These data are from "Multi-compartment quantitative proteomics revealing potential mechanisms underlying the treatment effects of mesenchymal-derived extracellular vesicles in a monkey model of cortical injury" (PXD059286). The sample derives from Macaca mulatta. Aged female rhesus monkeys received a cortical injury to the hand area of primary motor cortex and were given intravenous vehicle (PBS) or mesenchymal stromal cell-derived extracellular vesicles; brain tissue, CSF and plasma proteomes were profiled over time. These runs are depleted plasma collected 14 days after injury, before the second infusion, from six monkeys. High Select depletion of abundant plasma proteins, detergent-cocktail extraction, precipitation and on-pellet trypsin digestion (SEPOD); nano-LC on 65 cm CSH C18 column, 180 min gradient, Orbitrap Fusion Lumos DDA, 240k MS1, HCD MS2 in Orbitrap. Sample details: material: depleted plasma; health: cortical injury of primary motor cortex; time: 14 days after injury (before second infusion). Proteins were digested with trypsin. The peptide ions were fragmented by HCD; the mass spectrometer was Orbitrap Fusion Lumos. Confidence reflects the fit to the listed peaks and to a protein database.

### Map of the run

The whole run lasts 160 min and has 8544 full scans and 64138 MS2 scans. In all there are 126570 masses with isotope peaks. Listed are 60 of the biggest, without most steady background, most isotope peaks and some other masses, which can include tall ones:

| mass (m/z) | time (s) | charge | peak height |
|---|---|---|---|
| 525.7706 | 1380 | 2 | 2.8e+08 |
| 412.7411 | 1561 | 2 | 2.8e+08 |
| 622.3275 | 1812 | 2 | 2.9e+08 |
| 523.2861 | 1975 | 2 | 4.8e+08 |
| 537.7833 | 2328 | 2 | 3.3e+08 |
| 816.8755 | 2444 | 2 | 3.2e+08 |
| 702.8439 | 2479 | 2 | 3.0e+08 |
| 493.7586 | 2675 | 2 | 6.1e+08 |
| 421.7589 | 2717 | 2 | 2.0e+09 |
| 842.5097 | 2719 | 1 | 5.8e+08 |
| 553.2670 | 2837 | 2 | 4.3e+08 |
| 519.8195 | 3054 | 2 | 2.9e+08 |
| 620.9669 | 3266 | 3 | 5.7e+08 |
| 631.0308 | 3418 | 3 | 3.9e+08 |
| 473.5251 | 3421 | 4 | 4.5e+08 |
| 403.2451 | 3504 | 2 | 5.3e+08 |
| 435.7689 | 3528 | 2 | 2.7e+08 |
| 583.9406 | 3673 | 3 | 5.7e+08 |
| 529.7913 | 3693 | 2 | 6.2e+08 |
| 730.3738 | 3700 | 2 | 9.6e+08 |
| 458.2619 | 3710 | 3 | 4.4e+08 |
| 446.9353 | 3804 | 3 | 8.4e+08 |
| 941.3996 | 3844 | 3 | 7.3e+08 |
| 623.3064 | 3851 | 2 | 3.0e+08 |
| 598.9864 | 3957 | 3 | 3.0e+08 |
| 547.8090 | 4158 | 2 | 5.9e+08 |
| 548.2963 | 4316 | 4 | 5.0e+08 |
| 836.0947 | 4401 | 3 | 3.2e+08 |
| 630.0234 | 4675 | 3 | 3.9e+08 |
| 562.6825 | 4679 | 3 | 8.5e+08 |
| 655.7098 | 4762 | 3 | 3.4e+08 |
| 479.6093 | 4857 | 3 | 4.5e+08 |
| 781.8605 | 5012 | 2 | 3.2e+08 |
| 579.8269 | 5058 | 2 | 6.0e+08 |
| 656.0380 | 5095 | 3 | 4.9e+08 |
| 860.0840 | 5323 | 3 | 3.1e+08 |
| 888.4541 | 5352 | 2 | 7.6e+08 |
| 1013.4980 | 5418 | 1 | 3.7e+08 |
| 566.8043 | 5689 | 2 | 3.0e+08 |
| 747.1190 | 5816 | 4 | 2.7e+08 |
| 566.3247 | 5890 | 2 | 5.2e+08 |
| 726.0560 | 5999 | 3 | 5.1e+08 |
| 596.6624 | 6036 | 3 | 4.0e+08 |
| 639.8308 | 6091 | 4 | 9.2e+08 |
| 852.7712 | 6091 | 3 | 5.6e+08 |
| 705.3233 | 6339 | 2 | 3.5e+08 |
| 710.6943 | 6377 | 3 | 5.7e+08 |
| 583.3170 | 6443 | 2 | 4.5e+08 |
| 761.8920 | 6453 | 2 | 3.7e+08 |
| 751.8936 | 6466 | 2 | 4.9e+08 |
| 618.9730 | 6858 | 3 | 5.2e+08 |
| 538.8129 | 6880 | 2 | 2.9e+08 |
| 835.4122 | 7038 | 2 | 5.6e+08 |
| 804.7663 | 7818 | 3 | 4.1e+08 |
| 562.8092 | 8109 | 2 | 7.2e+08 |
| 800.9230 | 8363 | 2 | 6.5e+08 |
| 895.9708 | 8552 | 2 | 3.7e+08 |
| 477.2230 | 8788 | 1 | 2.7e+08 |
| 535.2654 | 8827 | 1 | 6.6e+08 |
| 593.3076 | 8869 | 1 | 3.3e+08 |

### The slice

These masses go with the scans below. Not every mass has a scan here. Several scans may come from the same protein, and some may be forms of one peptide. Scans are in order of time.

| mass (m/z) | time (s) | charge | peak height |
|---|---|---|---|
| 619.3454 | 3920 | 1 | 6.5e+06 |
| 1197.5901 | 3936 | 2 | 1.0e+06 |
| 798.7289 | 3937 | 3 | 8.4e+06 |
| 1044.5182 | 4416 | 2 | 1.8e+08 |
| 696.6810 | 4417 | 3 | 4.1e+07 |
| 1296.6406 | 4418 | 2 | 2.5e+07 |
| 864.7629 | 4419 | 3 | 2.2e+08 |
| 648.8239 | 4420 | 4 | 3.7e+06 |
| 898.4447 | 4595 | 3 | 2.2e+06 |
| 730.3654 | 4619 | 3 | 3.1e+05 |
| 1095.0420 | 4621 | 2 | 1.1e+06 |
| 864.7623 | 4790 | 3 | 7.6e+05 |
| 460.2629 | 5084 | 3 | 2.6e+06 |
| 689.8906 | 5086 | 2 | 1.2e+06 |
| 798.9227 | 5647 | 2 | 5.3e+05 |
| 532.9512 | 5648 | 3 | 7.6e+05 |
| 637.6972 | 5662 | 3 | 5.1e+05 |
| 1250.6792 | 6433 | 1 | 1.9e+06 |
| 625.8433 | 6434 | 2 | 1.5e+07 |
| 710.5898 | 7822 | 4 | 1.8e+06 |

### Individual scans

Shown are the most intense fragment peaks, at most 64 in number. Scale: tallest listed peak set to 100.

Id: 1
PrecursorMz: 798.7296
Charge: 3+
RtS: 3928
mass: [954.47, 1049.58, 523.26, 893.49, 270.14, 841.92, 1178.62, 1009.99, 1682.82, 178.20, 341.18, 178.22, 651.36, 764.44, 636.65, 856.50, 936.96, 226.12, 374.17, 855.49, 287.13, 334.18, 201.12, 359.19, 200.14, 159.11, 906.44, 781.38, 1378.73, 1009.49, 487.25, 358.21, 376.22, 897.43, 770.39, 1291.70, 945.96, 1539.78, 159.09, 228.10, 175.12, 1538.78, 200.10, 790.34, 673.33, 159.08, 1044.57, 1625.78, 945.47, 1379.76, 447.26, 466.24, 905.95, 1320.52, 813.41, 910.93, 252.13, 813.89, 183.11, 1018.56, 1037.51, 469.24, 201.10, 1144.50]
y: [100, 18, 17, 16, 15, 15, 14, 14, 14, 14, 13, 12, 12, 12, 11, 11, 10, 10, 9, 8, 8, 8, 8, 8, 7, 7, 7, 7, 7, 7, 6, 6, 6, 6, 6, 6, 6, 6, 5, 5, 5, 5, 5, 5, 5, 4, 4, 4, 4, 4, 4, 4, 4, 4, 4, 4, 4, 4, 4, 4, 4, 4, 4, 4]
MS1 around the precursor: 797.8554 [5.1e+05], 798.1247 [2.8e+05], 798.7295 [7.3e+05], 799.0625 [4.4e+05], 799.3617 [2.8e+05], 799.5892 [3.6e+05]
Best candidate: LSSAQPQGSC[Carbamidomethyl]SLEGVEIKGGSFR
Est. probability: 99%
Alternative assignments: none
Matched peaks: 159.08 = internal SA, 175.12 = y1, 183.11 = b2-18, 200.10 = internal AQ, 201.12 = b2, 226.12 = internal QP, 270.14 = b3-18, 287.13 = internal SAQ, 341.18 = b4-18, 359.19 = b4, 374.17 = internal SSAQ, 466.24 = y4, 469.24 = b5-18, 487.25 = b5, 523.26 = y5, 651.36 = y6, 764.44 = y7, 813.41 = y15^2+, 841.92 = y16^2+, 893.49 = y8, 897.43 = y17-17^2+, 905.95 = y17^2+, 945.47 = y18-18^2+, 945.96 = y18-17^2+, 954.47 = y18^2+, 1009.49 = y19-18^2+, 1009.99 = y19-17^2+, 1049.58 = y10, 1178.62 = y11, 1291.70 = y12, 1378.73 = y13, 1538.78 = y14, 1539.78 = y14 isotope, 1625.78 = y15, 1682.82 = y16

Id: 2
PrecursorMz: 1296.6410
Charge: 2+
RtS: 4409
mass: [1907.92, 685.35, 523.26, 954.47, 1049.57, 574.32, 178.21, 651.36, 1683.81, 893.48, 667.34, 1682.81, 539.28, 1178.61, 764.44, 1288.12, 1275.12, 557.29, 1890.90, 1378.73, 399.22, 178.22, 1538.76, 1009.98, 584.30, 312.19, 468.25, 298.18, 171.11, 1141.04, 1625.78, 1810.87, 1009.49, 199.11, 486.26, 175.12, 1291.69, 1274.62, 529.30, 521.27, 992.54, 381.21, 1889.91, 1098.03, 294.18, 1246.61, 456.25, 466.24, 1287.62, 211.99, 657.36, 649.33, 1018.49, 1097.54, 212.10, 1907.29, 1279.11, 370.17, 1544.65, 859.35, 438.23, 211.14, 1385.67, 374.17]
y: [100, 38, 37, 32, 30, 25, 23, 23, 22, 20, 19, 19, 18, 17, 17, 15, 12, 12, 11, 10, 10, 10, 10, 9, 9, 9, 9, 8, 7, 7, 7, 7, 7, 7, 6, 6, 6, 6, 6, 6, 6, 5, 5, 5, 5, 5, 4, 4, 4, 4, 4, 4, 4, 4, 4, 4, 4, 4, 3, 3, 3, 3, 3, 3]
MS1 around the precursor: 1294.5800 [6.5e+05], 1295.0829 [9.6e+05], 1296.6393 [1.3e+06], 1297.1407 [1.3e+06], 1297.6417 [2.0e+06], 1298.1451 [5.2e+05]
Relative to scan 1, this peptide measures about 198.10 Da heavier. The peaks in common include that scan's y10, y11, y12, y13, y14, y15, y16 and y18^2+. Moved by the same mass: scan 1's b2 to 399.22 (b4 here), b4 to 557.29 (b6 here), b5 to 685.35 (b7 here).
Best candidate: TPLSSAQPQGSC[Carbamidomethyl]SLEGVEIKGGSFR
Est. probability: 99%
Alternative assignments: none
Matched peaks: 171.11 = a2, 175.12 = y1, 199.11 = b2, 211.14 = internal PL, 294.18 = b3-18, 298.18 = internal PLS, 312.19 = b3, 370.17 = internal PQGS, 374.17 = internal SSAQ, 381.21 = b4-18, 399.22 = b4, 456.25 = internal PLSSA, 466.24 = y4, 468.25 = b5-18, 486.26 = b5, 523.26 = y5, 529.30 = a6, 539.28 = b6-18, 557.29 = b6, 584.30 = internal PLSSAQ, 651.36 = y6, 657.36 = a7, 667.34 = b7-18, 685.35 = b7, 764.44 = y7, 893.48 = y8, 954.47 = y18^2+, 992.54 = y9, 1009.49 = y19-18^2+, 1009.98 = y19-17^2+, 1018.49 = y19^2+, 1049.57 = y10, 1097.54 = y21^2+, 1141.04 = y22^2+, 1178.61 = y11, 1287.62 = precursor-18^2+, 1288.12 = precursor-17^2+, 1291.69 = y12, 1378.73 = y13, 1538.76 = y14, 1625.78 = y15, 1682.81 = y16, 1683.81 = y16 isotope, 1810.87 = y17, 1889.91 = y18-18, 1890.90 = y18-17, 1907.92 = y18

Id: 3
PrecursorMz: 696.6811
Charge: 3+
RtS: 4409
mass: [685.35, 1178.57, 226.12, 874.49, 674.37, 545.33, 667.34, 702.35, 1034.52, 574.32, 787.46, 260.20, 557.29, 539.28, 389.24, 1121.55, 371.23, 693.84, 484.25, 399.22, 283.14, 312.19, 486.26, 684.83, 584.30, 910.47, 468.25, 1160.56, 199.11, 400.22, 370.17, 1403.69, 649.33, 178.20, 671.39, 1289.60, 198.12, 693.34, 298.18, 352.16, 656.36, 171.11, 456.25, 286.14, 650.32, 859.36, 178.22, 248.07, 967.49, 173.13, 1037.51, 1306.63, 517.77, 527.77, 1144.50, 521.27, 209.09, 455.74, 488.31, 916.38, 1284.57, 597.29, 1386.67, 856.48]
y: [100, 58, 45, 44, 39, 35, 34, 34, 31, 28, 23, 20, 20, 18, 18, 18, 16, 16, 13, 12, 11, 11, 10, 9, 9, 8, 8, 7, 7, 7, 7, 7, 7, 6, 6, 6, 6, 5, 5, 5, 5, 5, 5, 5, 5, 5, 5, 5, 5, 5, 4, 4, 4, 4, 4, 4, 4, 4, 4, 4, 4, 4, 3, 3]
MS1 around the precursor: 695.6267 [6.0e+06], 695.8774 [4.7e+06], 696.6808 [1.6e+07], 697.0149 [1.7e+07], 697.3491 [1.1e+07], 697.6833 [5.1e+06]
Against scan 2, the neutral mass is about 504.25 Da lighter. The two peak together, so the shorter may have broken off the longer in the ion source. Recurring here: that scan's b2, b3, b4, b5, b6 and b7. Shifted by that mass: scan 2's y7 to 260.20 (y2 here), y8 to 389.24 (y3 here), y10 to 545.33 (y5 here), y11 to 674.37 (y6 here), y12 to 787.46 (y7 here).
Best candidate: TPLSSAQPQGSC[Carbamidomethyl]SLEGVEIK
Est. probability: 99%
Alternative assignments: none
Matched peaks: 171.11 = a2, 198.12 = internal QP-28, 199.11 = b2, 226.12 = internal QP, 248.07 = internal SC[Carbamidomethyl], 260.20 = y2, 283.14 = internal PQG, 286.14 = internal EGV, 298.18 = internal PLS, 312.19 = b3, 370.17 = internal PQGS, 371.23 = y3-18, 389.24 = y3, 399.22 = b4, 456.25 = internal PLSSA, 468.25 = b5-18, 486.26 = b5, 488.31 = y4, 517.77 = y9^2+, 539.28 = b6-18, 545.33 = y5, 557.29 = b6, 584.30 = internal PLSSAQ, 656.36 = y6-18, 667.34 = b7-18, 674.37 = y6, 685.35 = b7, 693.34 = y13-18^2+, 693.84 = y13-17^2+, 702.35 = y13^2+, 787.46 = y7, 856.48 = y8-18, 874.49 = y8, 910.47 = b9, 967.49 = b10, 1034.52 = y9, 1121.55 = y10, 1160.56 = y11-18, 1178.57 = y11, 1289.60 = y12-17, 1306.63 = y12, 1386.67 = y13-17, 1403.69 = y13

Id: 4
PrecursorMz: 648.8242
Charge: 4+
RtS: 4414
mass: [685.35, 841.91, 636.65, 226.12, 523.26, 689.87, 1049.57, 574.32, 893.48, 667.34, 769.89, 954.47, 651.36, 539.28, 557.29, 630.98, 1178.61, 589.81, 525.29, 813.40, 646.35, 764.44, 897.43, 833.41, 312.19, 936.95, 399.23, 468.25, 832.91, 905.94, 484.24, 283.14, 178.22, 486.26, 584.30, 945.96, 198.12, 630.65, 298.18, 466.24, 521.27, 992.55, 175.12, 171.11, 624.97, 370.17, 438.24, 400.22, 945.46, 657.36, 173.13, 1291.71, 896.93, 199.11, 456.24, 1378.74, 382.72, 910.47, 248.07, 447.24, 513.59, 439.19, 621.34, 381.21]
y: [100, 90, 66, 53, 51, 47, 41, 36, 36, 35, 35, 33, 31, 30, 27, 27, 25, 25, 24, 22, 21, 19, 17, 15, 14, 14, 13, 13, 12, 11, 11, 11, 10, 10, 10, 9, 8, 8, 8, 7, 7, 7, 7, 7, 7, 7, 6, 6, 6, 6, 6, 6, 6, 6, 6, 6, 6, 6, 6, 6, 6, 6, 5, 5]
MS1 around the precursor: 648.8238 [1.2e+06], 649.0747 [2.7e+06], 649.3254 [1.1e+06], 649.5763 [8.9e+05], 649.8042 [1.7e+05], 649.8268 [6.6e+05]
Same neutral mass as scan 2, in a different charge state and at about the same time. The peaks in common include that scan's y7, y8, y9, y10, y11, y12, y13 and y18^2+.
Best candidate: TPLSSAQPQGSC[Carbamidomethyl]SLEGVEIKGGSFR
Est. probability: 98%
Alternative assignments: none
Matched peaks: 171.11 = a2, 175.12 = y1, 198.12 = internal QP-28, 199.11 = b2, 226.12 = internal QP, 248.07 = internal SC[Carbamidomethyl], 283.14 = internal PQG, 298.18 = internal PLS, 312.19 = b3, 370.17 = internal PQGS, 381.21 = b4-18, 382.72 = y7^2+, 399.23 = b4, 438.24 = y8-18^2+, 447.24 = y8^2+, 456.24 = internal PLSSA, 466.24 = y4, 468.25 = b5-18, 486.26 = b5, 513.59 = y14^3+, 523.26 = y5, 525.29 = y10^2+, 539.28 = b6-18, 557.29 = b6, 584.30 = internal PLSSAQ, 589.81 = y11^2+, 636.65 = y18^3+, 646.35 = y12^2+, 651.36 = y6, 657.36 = a7, 667.34 = b7-18, 685.35 = b7, 689.87 = y13^2+, 764.44 = y7, 769.89 = y14^2+, 813.40 = y15^2+, 832.91 = y16-18^2+, 833.41 = y16-18^2+ isotope, 841.91 = y16^2+, 893.48 = y8, 897.43 = y17-17^2+, 905.94 = y17^2+, 910.47 = b9, 945.46 = y18-18^2+, 945.96 = y18-17^2+, 954.47 = y18^2+, 992.55 = y9, 1049.57 = y10, 1178.61 = y11, 1291.71 = y12, 1378.74 = y13

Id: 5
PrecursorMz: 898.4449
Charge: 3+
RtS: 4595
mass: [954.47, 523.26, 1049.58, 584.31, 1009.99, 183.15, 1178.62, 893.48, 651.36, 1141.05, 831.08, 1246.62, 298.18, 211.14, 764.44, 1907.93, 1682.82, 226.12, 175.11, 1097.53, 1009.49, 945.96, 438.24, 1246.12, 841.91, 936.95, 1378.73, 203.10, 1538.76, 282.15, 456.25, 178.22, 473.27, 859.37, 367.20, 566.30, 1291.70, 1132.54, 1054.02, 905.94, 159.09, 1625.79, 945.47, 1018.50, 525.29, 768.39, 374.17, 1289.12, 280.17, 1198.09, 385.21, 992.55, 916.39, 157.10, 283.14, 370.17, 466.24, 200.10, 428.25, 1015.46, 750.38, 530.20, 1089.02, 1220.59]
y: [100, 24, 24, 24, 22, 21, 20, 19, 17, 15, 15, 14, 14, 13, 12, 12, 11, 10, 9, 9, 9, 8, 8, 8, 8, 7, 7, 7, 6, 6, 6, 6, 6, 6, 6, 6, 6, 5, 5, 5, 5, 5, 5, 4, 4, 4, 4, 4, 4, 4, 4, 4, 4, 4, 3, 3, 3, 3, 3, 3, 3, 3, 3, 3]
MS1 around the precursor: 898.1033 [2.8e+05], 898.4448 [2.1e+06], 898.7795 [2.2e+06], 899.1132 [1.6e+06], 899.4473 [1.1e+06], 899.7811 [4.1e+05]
Against scan 4, the neutral mass is about 101.05 Da heavier. Shared peaks include that scan's y10, y10^2+, y11, y12, y13, y16^2+, y17^2+ and y18^2+.
Best candidate: TTPLSSAQPQGSC[Carbamidomethyl]SLEGVEIKGGSFR
Est. probability: 99%
Alternative assignments: none
Matched peaks: 157.10 = internal GV, 175.11 = a2, 183.15 = internal PL-28, 200.10 = internal AQ, 203.10 = b2, 211.14 = internal PL, 226.12 = internal QP, 280.17 = internal PLS-18, 282.15 = b3-18, 283.14 = internal PQG, 298.18 = internal PLS, 370.17 = internal PQGS, 374.17 = internal SSAQ, 385.21 = internal PLSS, 428.25 = internal EIKG, 456.25 = internal PLSSA, 466.24 = y4, 523.26 = y5, 525.29 = y10^2+, 530.20 = internal PQGSC[Carbamidomethyl], 584.31 = internal PLSSAQ, 651.36 = y6, 764.44 = y7, 768.39 = b8-18, 831.08 = y24^3+, 841.91 = y16^2+, 893.48 = y8, 905.94 = y17^2+, 945.47 = y18-18^2+, 945.96 = y18-17^2+, 954.47 = y18^2+, 992.55 = y9, 1009.49 = y19-18^2+, 1009.99 = y19-17^2+, 1018.50 = y19^2+, 1049.58 = y10, 1054.02 = y20^2+, 1089.02 = y21-17^2+, 1097.53 = y21^2+, 1132.54 = y22-17^2+, 1141.05 = y22^2+, 1178.62 = y11, 1246.12 = y24^2+, 1246.62 = y24^2+ isotope, 1291.70 = y12, 1378.73 = y13, 1538.76 = y14, 1625.79 = y15, 1682.82 = y16, 1907.93 = y18

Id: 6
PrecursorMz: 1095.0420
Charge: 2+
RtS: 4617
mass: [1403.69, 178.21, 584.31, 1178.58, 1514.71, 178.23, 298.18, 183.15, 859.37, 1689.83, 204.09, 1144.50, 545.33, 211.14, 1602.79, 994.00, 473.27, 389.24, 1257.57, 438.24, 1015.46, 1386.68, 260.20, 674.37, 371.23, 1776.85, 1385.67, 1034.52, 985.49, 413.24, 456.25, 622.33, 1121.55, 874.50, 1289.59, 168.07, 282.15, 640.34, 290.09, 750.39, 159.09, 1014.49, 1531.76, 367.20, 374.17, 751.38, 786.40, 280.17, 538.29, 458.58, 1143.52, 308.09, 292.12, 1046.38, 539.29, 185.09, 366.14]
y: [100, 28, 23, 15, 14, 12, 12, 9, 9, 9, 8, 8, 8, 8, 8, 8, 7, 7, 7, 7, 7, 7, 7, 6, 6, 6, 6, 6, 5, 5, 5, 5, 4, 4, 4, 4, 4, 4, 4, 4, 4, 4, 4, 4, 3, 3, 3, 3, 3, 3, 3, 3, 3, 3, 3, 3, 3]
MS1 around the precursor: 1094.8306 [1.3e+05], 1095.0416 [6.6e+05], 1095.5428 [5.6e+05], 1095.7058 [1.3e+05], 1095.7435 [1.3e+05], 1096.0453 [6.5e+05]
Compared with scan 3, this peptide measures about 101.05 Da heavier. The peaks in common include scan 3's y3, y5, y6, y8, y9, y10, y11 and y13. Moved by the same mass: scan 3's b3 to 413.24 (b4 here), b7 to 786.40 (b8 here).
Best candidate: TTPLSSAQPQGSC[Carbamidomethyl]SLEGVEIK
Est. probability: 99%
Alternative assignments: none
Matched peaks: 183.15 = internal PL-28, 185.09 = b2-18, 211.14 = internal PL, 260.20 = y2, 280.17 = internal PLS-18, 282.15 = b3-18, 298.18 = internal PLS, 371.23 = y3-18, 374.17 = internal SSAQ, 389.24 = y3, 413.24 = b4, 456.25 = internal PLSSA, 545.33 = y5, 584.31 = internal PLSSAQ, 640.34 = b7-18, 674.37 = y6, 786.40 = b8, 874.50 = y8, 985.49 = y19-17^2+, 994.00 = y19^2+, 1034.52 = y9, 1121.55 = y10, 1178.58 = y11, 1385.67 = y13-18, 1386.68 = y13-18 isotope, 1403.69 = y13, 1514.71 = y14-17, 1531.76 = y14, 1602.79 = y15, 1689.83 = y16, 1776.85 = y17

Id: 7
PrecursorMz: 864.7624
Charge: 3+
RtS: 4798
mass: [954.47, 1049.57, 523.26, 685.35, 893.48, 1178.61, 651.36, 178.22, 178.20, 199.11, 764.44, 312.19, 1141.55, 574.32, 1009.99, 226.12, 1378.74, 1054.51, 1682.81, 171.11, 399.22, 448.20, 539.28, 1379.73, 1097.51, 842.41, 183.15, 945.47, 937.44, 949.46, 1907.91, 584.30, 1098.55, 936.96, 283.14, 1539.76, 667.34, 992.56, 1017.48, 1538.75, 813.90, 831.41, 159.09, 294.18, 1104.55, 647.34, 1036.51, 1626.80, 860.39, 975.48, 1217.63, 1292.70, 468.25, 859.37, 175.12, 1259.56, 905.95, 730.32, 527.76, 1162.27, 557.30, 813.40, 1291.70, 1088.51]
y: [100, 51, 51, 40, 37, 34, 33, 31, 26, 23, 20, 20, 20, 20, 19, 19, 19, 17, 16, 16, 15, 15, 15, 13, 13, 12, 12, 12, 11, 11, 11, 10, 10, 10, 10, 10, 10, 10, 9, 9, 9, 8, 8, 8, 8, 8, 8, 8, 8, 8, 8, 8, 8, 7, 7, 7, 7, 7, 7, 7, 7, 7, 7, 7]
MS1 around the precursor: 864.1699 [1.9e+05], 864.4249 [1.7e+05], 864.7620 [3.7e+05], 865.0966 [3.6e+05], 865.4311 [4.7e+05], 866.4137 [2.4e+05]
The same neutral mass as scan 2, in a different charge state, but 6 min later. Recurring here: scan 2's y10, y11, y12, y13, y14, y16, y18 and y18^2+.
Best candidate: TPLSSAQPQGSC[Carbamidomethyl]SLEGVEIKGGSFR
Est. probability: 98%
Alternative assignments: none
Matched peaks: 171.11 = a2, 175.12 = y1, 199.11 = b2, 226.12 = internal QP, 294.18 = b3-18, 312.19 = b3, 399.22 = b4, 468.25 = b5-18, 523.26 = y5, 539.28 = b6-18, 557.30 = b6, 584.30 = internal PLSSAQ, 651.36 = y6, 667.34 = b7-18, 685.35 = b7, 764.44 = y7, 813.40 = y15^2+, 813.90 = y15^2+ isotope, 893.48 = y8, 905.95 = y17^2+, 945.47 = y18-18^2+, 949.46 = b10-18, 954.47 = y18^2+, 992.56 = y9, 1009.99 = y19-17^2+, 1036.51 = b11-18, 1049.57 = y10, 1054.51 = b11, 1088.51 = y21-18^2+, 1097.51 = y21^2+, 1178.61 = y11, 1291.70 = y12, 1292.70 = y12 isotope, 1378.74 = y13, 1538.75 = y14, 1539.76 = y14 isotope, 1682.81 = y16, 1907.91 = y18

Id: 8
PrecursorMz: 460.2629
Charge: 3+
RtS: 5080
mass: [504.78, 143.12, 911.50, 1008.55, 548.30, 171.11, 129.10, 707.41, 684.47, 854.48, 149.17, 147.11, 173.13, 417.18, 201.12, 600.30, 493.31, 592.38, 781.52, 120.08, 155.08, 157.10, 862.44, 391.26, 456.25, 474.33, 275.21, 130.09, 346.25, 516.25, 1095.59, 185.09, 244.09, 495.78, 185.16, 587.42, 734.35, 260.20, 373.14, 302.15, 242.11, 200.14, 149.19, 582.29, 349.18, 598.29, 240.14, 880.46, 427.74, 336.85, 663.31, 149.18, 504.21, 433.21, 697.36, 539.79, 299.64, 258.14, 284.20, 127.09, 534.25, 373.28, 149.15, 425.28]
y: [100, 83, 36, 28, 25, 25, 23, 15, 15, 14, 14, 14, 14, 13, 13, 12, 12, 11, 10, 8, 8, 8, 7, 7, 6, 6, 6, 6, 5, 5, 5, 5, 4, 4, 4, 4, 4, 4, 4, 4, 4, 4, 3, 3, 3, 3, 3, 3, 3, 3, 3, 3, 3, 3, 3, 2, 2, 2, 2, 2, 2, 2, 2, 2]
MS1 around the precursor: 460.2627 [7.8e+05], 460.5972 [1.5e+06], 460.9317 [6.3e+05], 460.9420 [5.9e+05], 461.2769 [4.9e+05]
Best candidate: AVISPGFDVFAKK
Est. probability: 99%
Alternative assignments: none
Matched peaks: 120.08 = imm(F), 127.09 = internal PG-28, 129.10 = y1-18, 130.09 = y1-17, 143.12 = a2, 147.11 = y1, 155.08 = internal PG, 157.10 = internal SP-28, 171.11 = b2, 173.13 = internal IS-28, 185.09 = internal SP, 200.14 = internal AK, 201.12 = internal IS, 242.11 = internal SPG, 275.21 = y2, 284.20 = b3, 302.15 = internal PGF, 346.25 = y3, 417.18 = internal PGFD, 427.74 = y7^2+, 433.21 = internal DVFA, 456.25 = y8^2+, 493.31 = y4, 495.78 = y9-18^2+, 504.78 = y9^2+, 516.25 = internal PGFDV, 548.30 = y10^2+, 592.38 = y5, 663.31 = internal PGFDVF, 707.41 = y6, 854.48 = y7, 911.50 = y8, 1008.55 = y9, 1095.59 = y10

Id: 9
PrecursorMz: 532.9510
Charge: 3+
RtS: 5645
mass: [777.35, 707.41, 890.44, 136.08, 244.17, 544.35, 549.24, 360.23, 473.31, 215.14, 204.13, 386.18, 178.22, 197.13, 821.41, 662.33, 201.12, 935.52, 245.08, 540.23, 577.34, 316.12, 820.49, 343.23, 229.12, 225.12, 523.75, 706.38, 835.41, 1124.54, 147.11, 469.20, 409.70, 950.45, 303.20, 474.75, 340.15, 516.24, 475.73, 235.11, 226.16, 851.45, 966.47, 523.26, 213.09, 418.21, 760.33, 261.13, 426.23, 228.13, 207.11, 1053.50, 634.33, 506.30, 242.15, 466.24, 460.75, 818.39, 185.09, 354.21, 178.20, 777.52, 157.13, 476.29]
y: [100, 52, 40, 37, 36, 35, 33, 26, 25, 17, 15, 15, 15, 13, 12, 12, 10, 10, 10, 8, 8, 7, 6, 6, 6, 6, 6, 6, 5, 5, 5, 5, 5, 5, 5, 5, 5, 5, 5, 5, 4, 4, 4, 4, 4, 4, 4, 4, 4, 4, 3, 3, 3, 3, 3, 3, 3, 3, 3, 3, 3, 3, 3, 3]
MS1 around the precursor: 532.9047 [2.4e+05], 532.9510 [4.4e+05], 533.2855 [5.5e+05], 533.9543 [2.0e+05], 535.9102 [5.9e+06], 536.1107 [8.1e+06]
Best candidate: RNDYLDIYAIGVGK
Est. probability: 99%
Alternative assignments: none
Matched peaks: 136.08 = imm(Y), 147.11 = y1, 201.12 = internal LD-28, 204.13 = y2, 207.11 = internal YA-28, 229.12 = internal LD, 235.11 = internal YA, 242.15 = internal AIG, 303.20 = y3, 354.21 = y7^2+, 360.23 = y4, 386.18 = b3, 473.31 = y5, 544.35 = y6, 549.24 = b4, 634.33 = a5, 662.33 = b5, 707.41 = y7, 760.33 = b6-17, 777.35 = b6, 820.49 = y8, 890.44 = b7, 935.52 = y9, 1053.50 = b8, 1124.54 = b9

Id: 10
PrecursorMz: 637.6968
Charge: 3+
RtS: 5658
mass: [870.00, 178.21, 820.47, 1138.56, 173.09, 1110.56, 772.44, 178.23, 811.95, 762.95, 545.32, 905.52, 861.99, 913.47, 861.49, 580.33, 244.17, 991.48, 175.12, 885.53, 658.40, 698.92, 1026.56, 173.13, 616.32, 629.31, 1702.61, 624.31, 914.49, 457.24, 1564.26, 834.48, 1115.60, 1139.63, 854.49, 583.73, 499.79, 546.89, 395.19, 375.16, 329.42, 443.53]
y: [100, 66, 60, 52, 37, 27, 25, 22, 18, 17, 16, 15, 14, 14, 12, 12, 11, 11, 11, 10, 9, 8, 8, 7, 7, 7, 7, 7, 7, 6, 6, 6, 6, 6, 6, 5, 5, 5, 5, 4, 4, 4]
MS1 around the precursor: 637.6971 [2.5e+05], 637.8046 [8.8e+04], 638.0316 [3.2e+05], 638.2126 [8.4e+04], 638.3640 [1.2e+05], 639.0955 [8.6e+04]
Best candidate: TAVDQIREILNINQKR
Est. probability: 99%
Alternative assignments: none
Matched peaks: 173.09 = b2, 175.12 = y1, 244.17 = a3, 457.24 = b8^2+, 545.32 = y4, 658.40 = y5, 698.92 = y11^2+, 762.95 = y12^2+, 772.44 = y6, 811.95 = y13-17^2+, 820.47 = y13^2+, 861.49 = y14-17^2+, 861.99 = y14-17^2+ isotope, 870.00 = y14^2+, 885.53 = y7, 905.52 = y15^2+, 913.47 = b8, 1026.56 = b9, 1139.63 = b10

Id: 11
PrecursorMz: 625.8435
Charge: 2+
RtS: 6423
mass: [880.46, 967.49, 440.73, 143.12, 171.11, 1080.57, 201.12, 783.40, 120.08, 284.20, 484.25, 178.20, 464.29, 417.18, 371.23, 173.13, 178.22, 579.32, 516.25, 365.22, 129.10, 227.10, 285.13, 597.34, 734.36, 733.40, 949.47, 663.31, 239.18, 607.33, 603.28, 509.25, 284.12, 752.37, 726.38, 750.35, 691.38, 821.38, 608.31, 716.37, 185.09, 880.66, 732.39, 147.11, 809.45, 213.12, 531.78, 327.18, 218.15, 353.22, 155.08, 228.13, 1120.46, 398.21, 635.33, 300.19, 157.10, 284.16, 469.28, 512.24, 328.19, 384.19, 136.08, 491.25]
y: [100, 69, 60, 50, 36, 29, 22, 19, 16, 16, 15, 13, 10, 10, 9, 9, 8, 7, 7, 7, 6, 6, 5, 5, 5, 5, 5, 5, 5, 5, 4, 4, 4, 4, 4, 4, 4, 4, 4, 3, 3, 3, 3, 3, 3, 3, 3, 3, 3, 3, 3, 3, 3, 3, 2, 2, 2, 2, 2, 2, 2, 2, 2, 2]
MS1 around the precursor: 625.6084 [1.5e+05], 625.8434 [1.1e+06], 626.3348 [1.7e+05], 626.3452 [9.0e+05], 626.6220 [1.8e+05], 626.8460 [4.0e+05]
Compared with scan 8, the neutral mass is about 128.09 Da lighter. The peaks in common include that scan's b2, b3 and y1. Shifted by that mass: that scan's y3 to 218.15 (y2 here), y4 to 365.22 (y3 here), y5 to 464.29 (y4 here), y6 to 579.32 (y5 here), y7 to 726.38 (y6 here).
Best candidate: AVISPGFDVFAK
Est. probability: 99%
Alternative assignments: none
Matched peaks: 120.08 = imm(F), 129.10 = y1-18, 143.12 = a2, 147.11 = y1, 155.08 = internal PG, 157.10 = internal SP-28, 171.11 = b2, 185.09 = internal SP, 201.12 = y2-17, 218.15 = y2, 284.20 = b3, 300.19 = internal VIS, 353.22 = b4-18, 365.22 = y3, 371.23 = b4, 417.18 = internal PGFD, 440.73 = y8^2+, 464.29 = y4, 484.25 = y9^2+, 516.25 = internal PGFDV, 531.78 = y10-18^2+, 579.32 = y5, 663.31 = internal PGFDVF, 726.38 = y6, 783.40 = y7, 880.46 = y8, 949.47 = y9-18, 967.49 = y9, 1080.57 = y10

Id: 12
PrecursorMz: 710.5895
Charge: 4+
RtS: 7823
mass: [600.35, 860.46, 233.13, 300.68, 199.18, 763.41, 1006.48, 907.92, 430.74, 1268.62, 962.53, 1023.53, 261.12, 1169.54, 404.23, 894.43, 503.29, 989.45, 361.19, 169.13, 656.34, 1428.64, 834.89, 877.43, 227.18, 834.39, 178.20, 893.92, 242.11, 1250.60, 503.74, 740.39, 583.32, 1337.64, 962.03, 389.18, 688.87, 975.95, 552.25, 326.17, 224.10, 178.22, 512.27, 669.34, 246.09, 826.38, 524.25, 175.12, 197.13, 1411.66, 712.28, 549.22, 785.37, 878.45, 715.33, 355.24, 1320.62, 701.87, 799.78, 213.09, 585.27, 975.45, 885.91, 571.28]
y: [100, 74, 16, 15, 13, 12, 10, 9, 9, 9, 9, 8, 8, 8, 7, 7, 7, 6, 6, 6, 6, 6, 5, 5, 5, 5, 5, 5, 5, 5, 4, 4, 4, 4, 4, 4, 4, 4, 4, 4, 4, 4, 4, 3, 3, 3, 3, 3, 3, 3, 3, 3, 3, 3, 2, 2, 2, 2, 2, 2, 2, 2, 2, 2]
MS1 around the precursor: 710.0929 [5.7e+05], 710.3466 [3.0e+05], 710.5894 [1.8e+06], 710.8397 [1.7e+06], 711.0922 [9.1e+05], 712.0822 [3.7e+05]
Best candidate: LLQEGQALEYVC[Carbamidomethyl]PSGFYPYPVQTR and an aluminium ion in place of three protons (+23.958 Da), position not fixed by the fragments
Est. probability: 90%
Alternative assignments: none
Matched peaks: 169.13 = internal PV-28, 175.12 = y1, 197.13 = internal PV, 199.18 = a2, 224.10 = internal PSG-18, 227.18 = b2, 233.13 = internal YP-28, 242.11 = internal PSG, 261.12 = internal YP, 300.68 = y5^2+, 355.24 = b3, 389.18 = internal PSGF, 404.23 = y3, 430.74 = y7^2+, 503.29 = y4, 512.27 = y8^2+, 552.25 = internal PSGFY, 583.32 = y5-17, 600.35 = y5, 740.39 = b7, 763.41 = y6, 860.46 = y7, 989.45 = b9-17, 1006.48 = b9, 1023.53 = y8, 1169.54 = b10, 1250.60 = b11-18, 1268.62 = b11, 1428.64 = b12

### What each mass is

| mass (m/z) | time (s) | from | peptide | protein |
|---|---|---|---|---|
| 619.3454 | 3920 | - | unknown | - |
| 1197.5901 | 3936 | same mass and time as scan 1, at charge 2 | LSSAQPQGSC[Carbamidomethyl]SLEGVEIKGGSFR | Complement C2 (F6YJW2) |
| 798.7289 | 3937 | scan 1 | LSSAQPQGSC[Carbamidomethyl]SLEGVEIKGGSFR | Complement C2 (F6YJW2) |
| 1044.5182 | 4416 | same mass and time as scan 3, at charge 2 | TPLSSAQPQGSC[Carbamidomethyl]SLEGVEIK | Complement C2 (F6YJW2) |
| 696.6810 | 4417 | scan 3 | TPLSSAQPQGSC[Carbamidomethyl]SLEGVEIK | Complement C2 (F6YJW2) |
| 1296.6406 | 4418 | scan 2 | TPLSSAQPQGSC[Carbamidomethyl]SLEGVEIKGGSFR | Complement C2 (F6YJW2) |
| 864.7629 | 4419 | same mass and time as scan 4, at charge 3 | TPLSSAQPQGSC[Carbamidomethyl]SLEGVEIKGGSFR | Complement C2 (F6YJW2) |
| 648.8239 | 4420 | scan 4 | TPLSSAQPQGSC[Carbamidomethyl]SLEGVEIKGGSFR | Complement C2 (F6YJW2) |
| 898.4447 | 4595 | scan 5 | TTPLSSAQPQGSC[Carbamidomethyl]SLEGVEIKGGSFR | Complement C2 (F6YJW2) |
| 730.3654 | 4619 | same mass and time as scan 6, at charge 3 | TTPLSSAQPQGSC[Carbamidomethyl]SLEGVEIK | Complement C2 (F6YJW2) |
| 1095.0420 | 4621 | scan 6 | TTPLSSAQPQGSC[Carbamidomethyl]SLEGVEIK | Complement C2 (F6YJW2) |
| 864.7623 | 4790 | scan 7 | TPLSSAQPQGSC[Carbamidomethyl]SLEGVEIKGGSFR | Complement C2 (F6YJW2) |
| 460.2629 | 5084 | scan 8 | AVISPGFDVFAKK | Complement C2 (F6YJW2) |
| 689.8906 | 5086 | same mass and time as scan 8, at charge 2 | AVISPGFDVFAKK | Complement C2 (F6YJW2) |
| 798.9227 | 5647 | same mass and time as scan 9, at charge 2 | RNDYLDIYAIGVGK | Complement C2 (F6YJW2) |
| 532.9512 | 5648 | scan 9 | RNDYLDIYAIGVGK | Complement C2 (F6YJW2) |
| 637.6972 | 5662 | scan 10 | TAVDQIREILNINQKR | Complement C2 (F6YJW2) |
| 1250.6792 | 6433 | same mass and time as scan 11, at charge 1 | AVISPGFDVFAK | Complement C2 (F6YJW2) |
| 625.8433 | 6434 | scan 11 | AVISPGFDVFAK | Complement C2 (F6YJW2) |
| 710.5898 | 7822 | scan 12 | LLQEGQALEYVC[Carbamidomethyl]PSGFYPYPVQTR, carrying an aluminium ion in place of three protons (+23.958 Da) at an undetermined site | Complement C2 (F6YJW2) |

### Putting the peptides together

- Scans 1, 2, 3, 4, 5, 6, 7, 8, 9, 10, 11 and 12: 10 peptides of Complement C2 (C2, F6YJW2). These scans cover residues 234-262, 385-397 and 527-576 of its 1265 residues.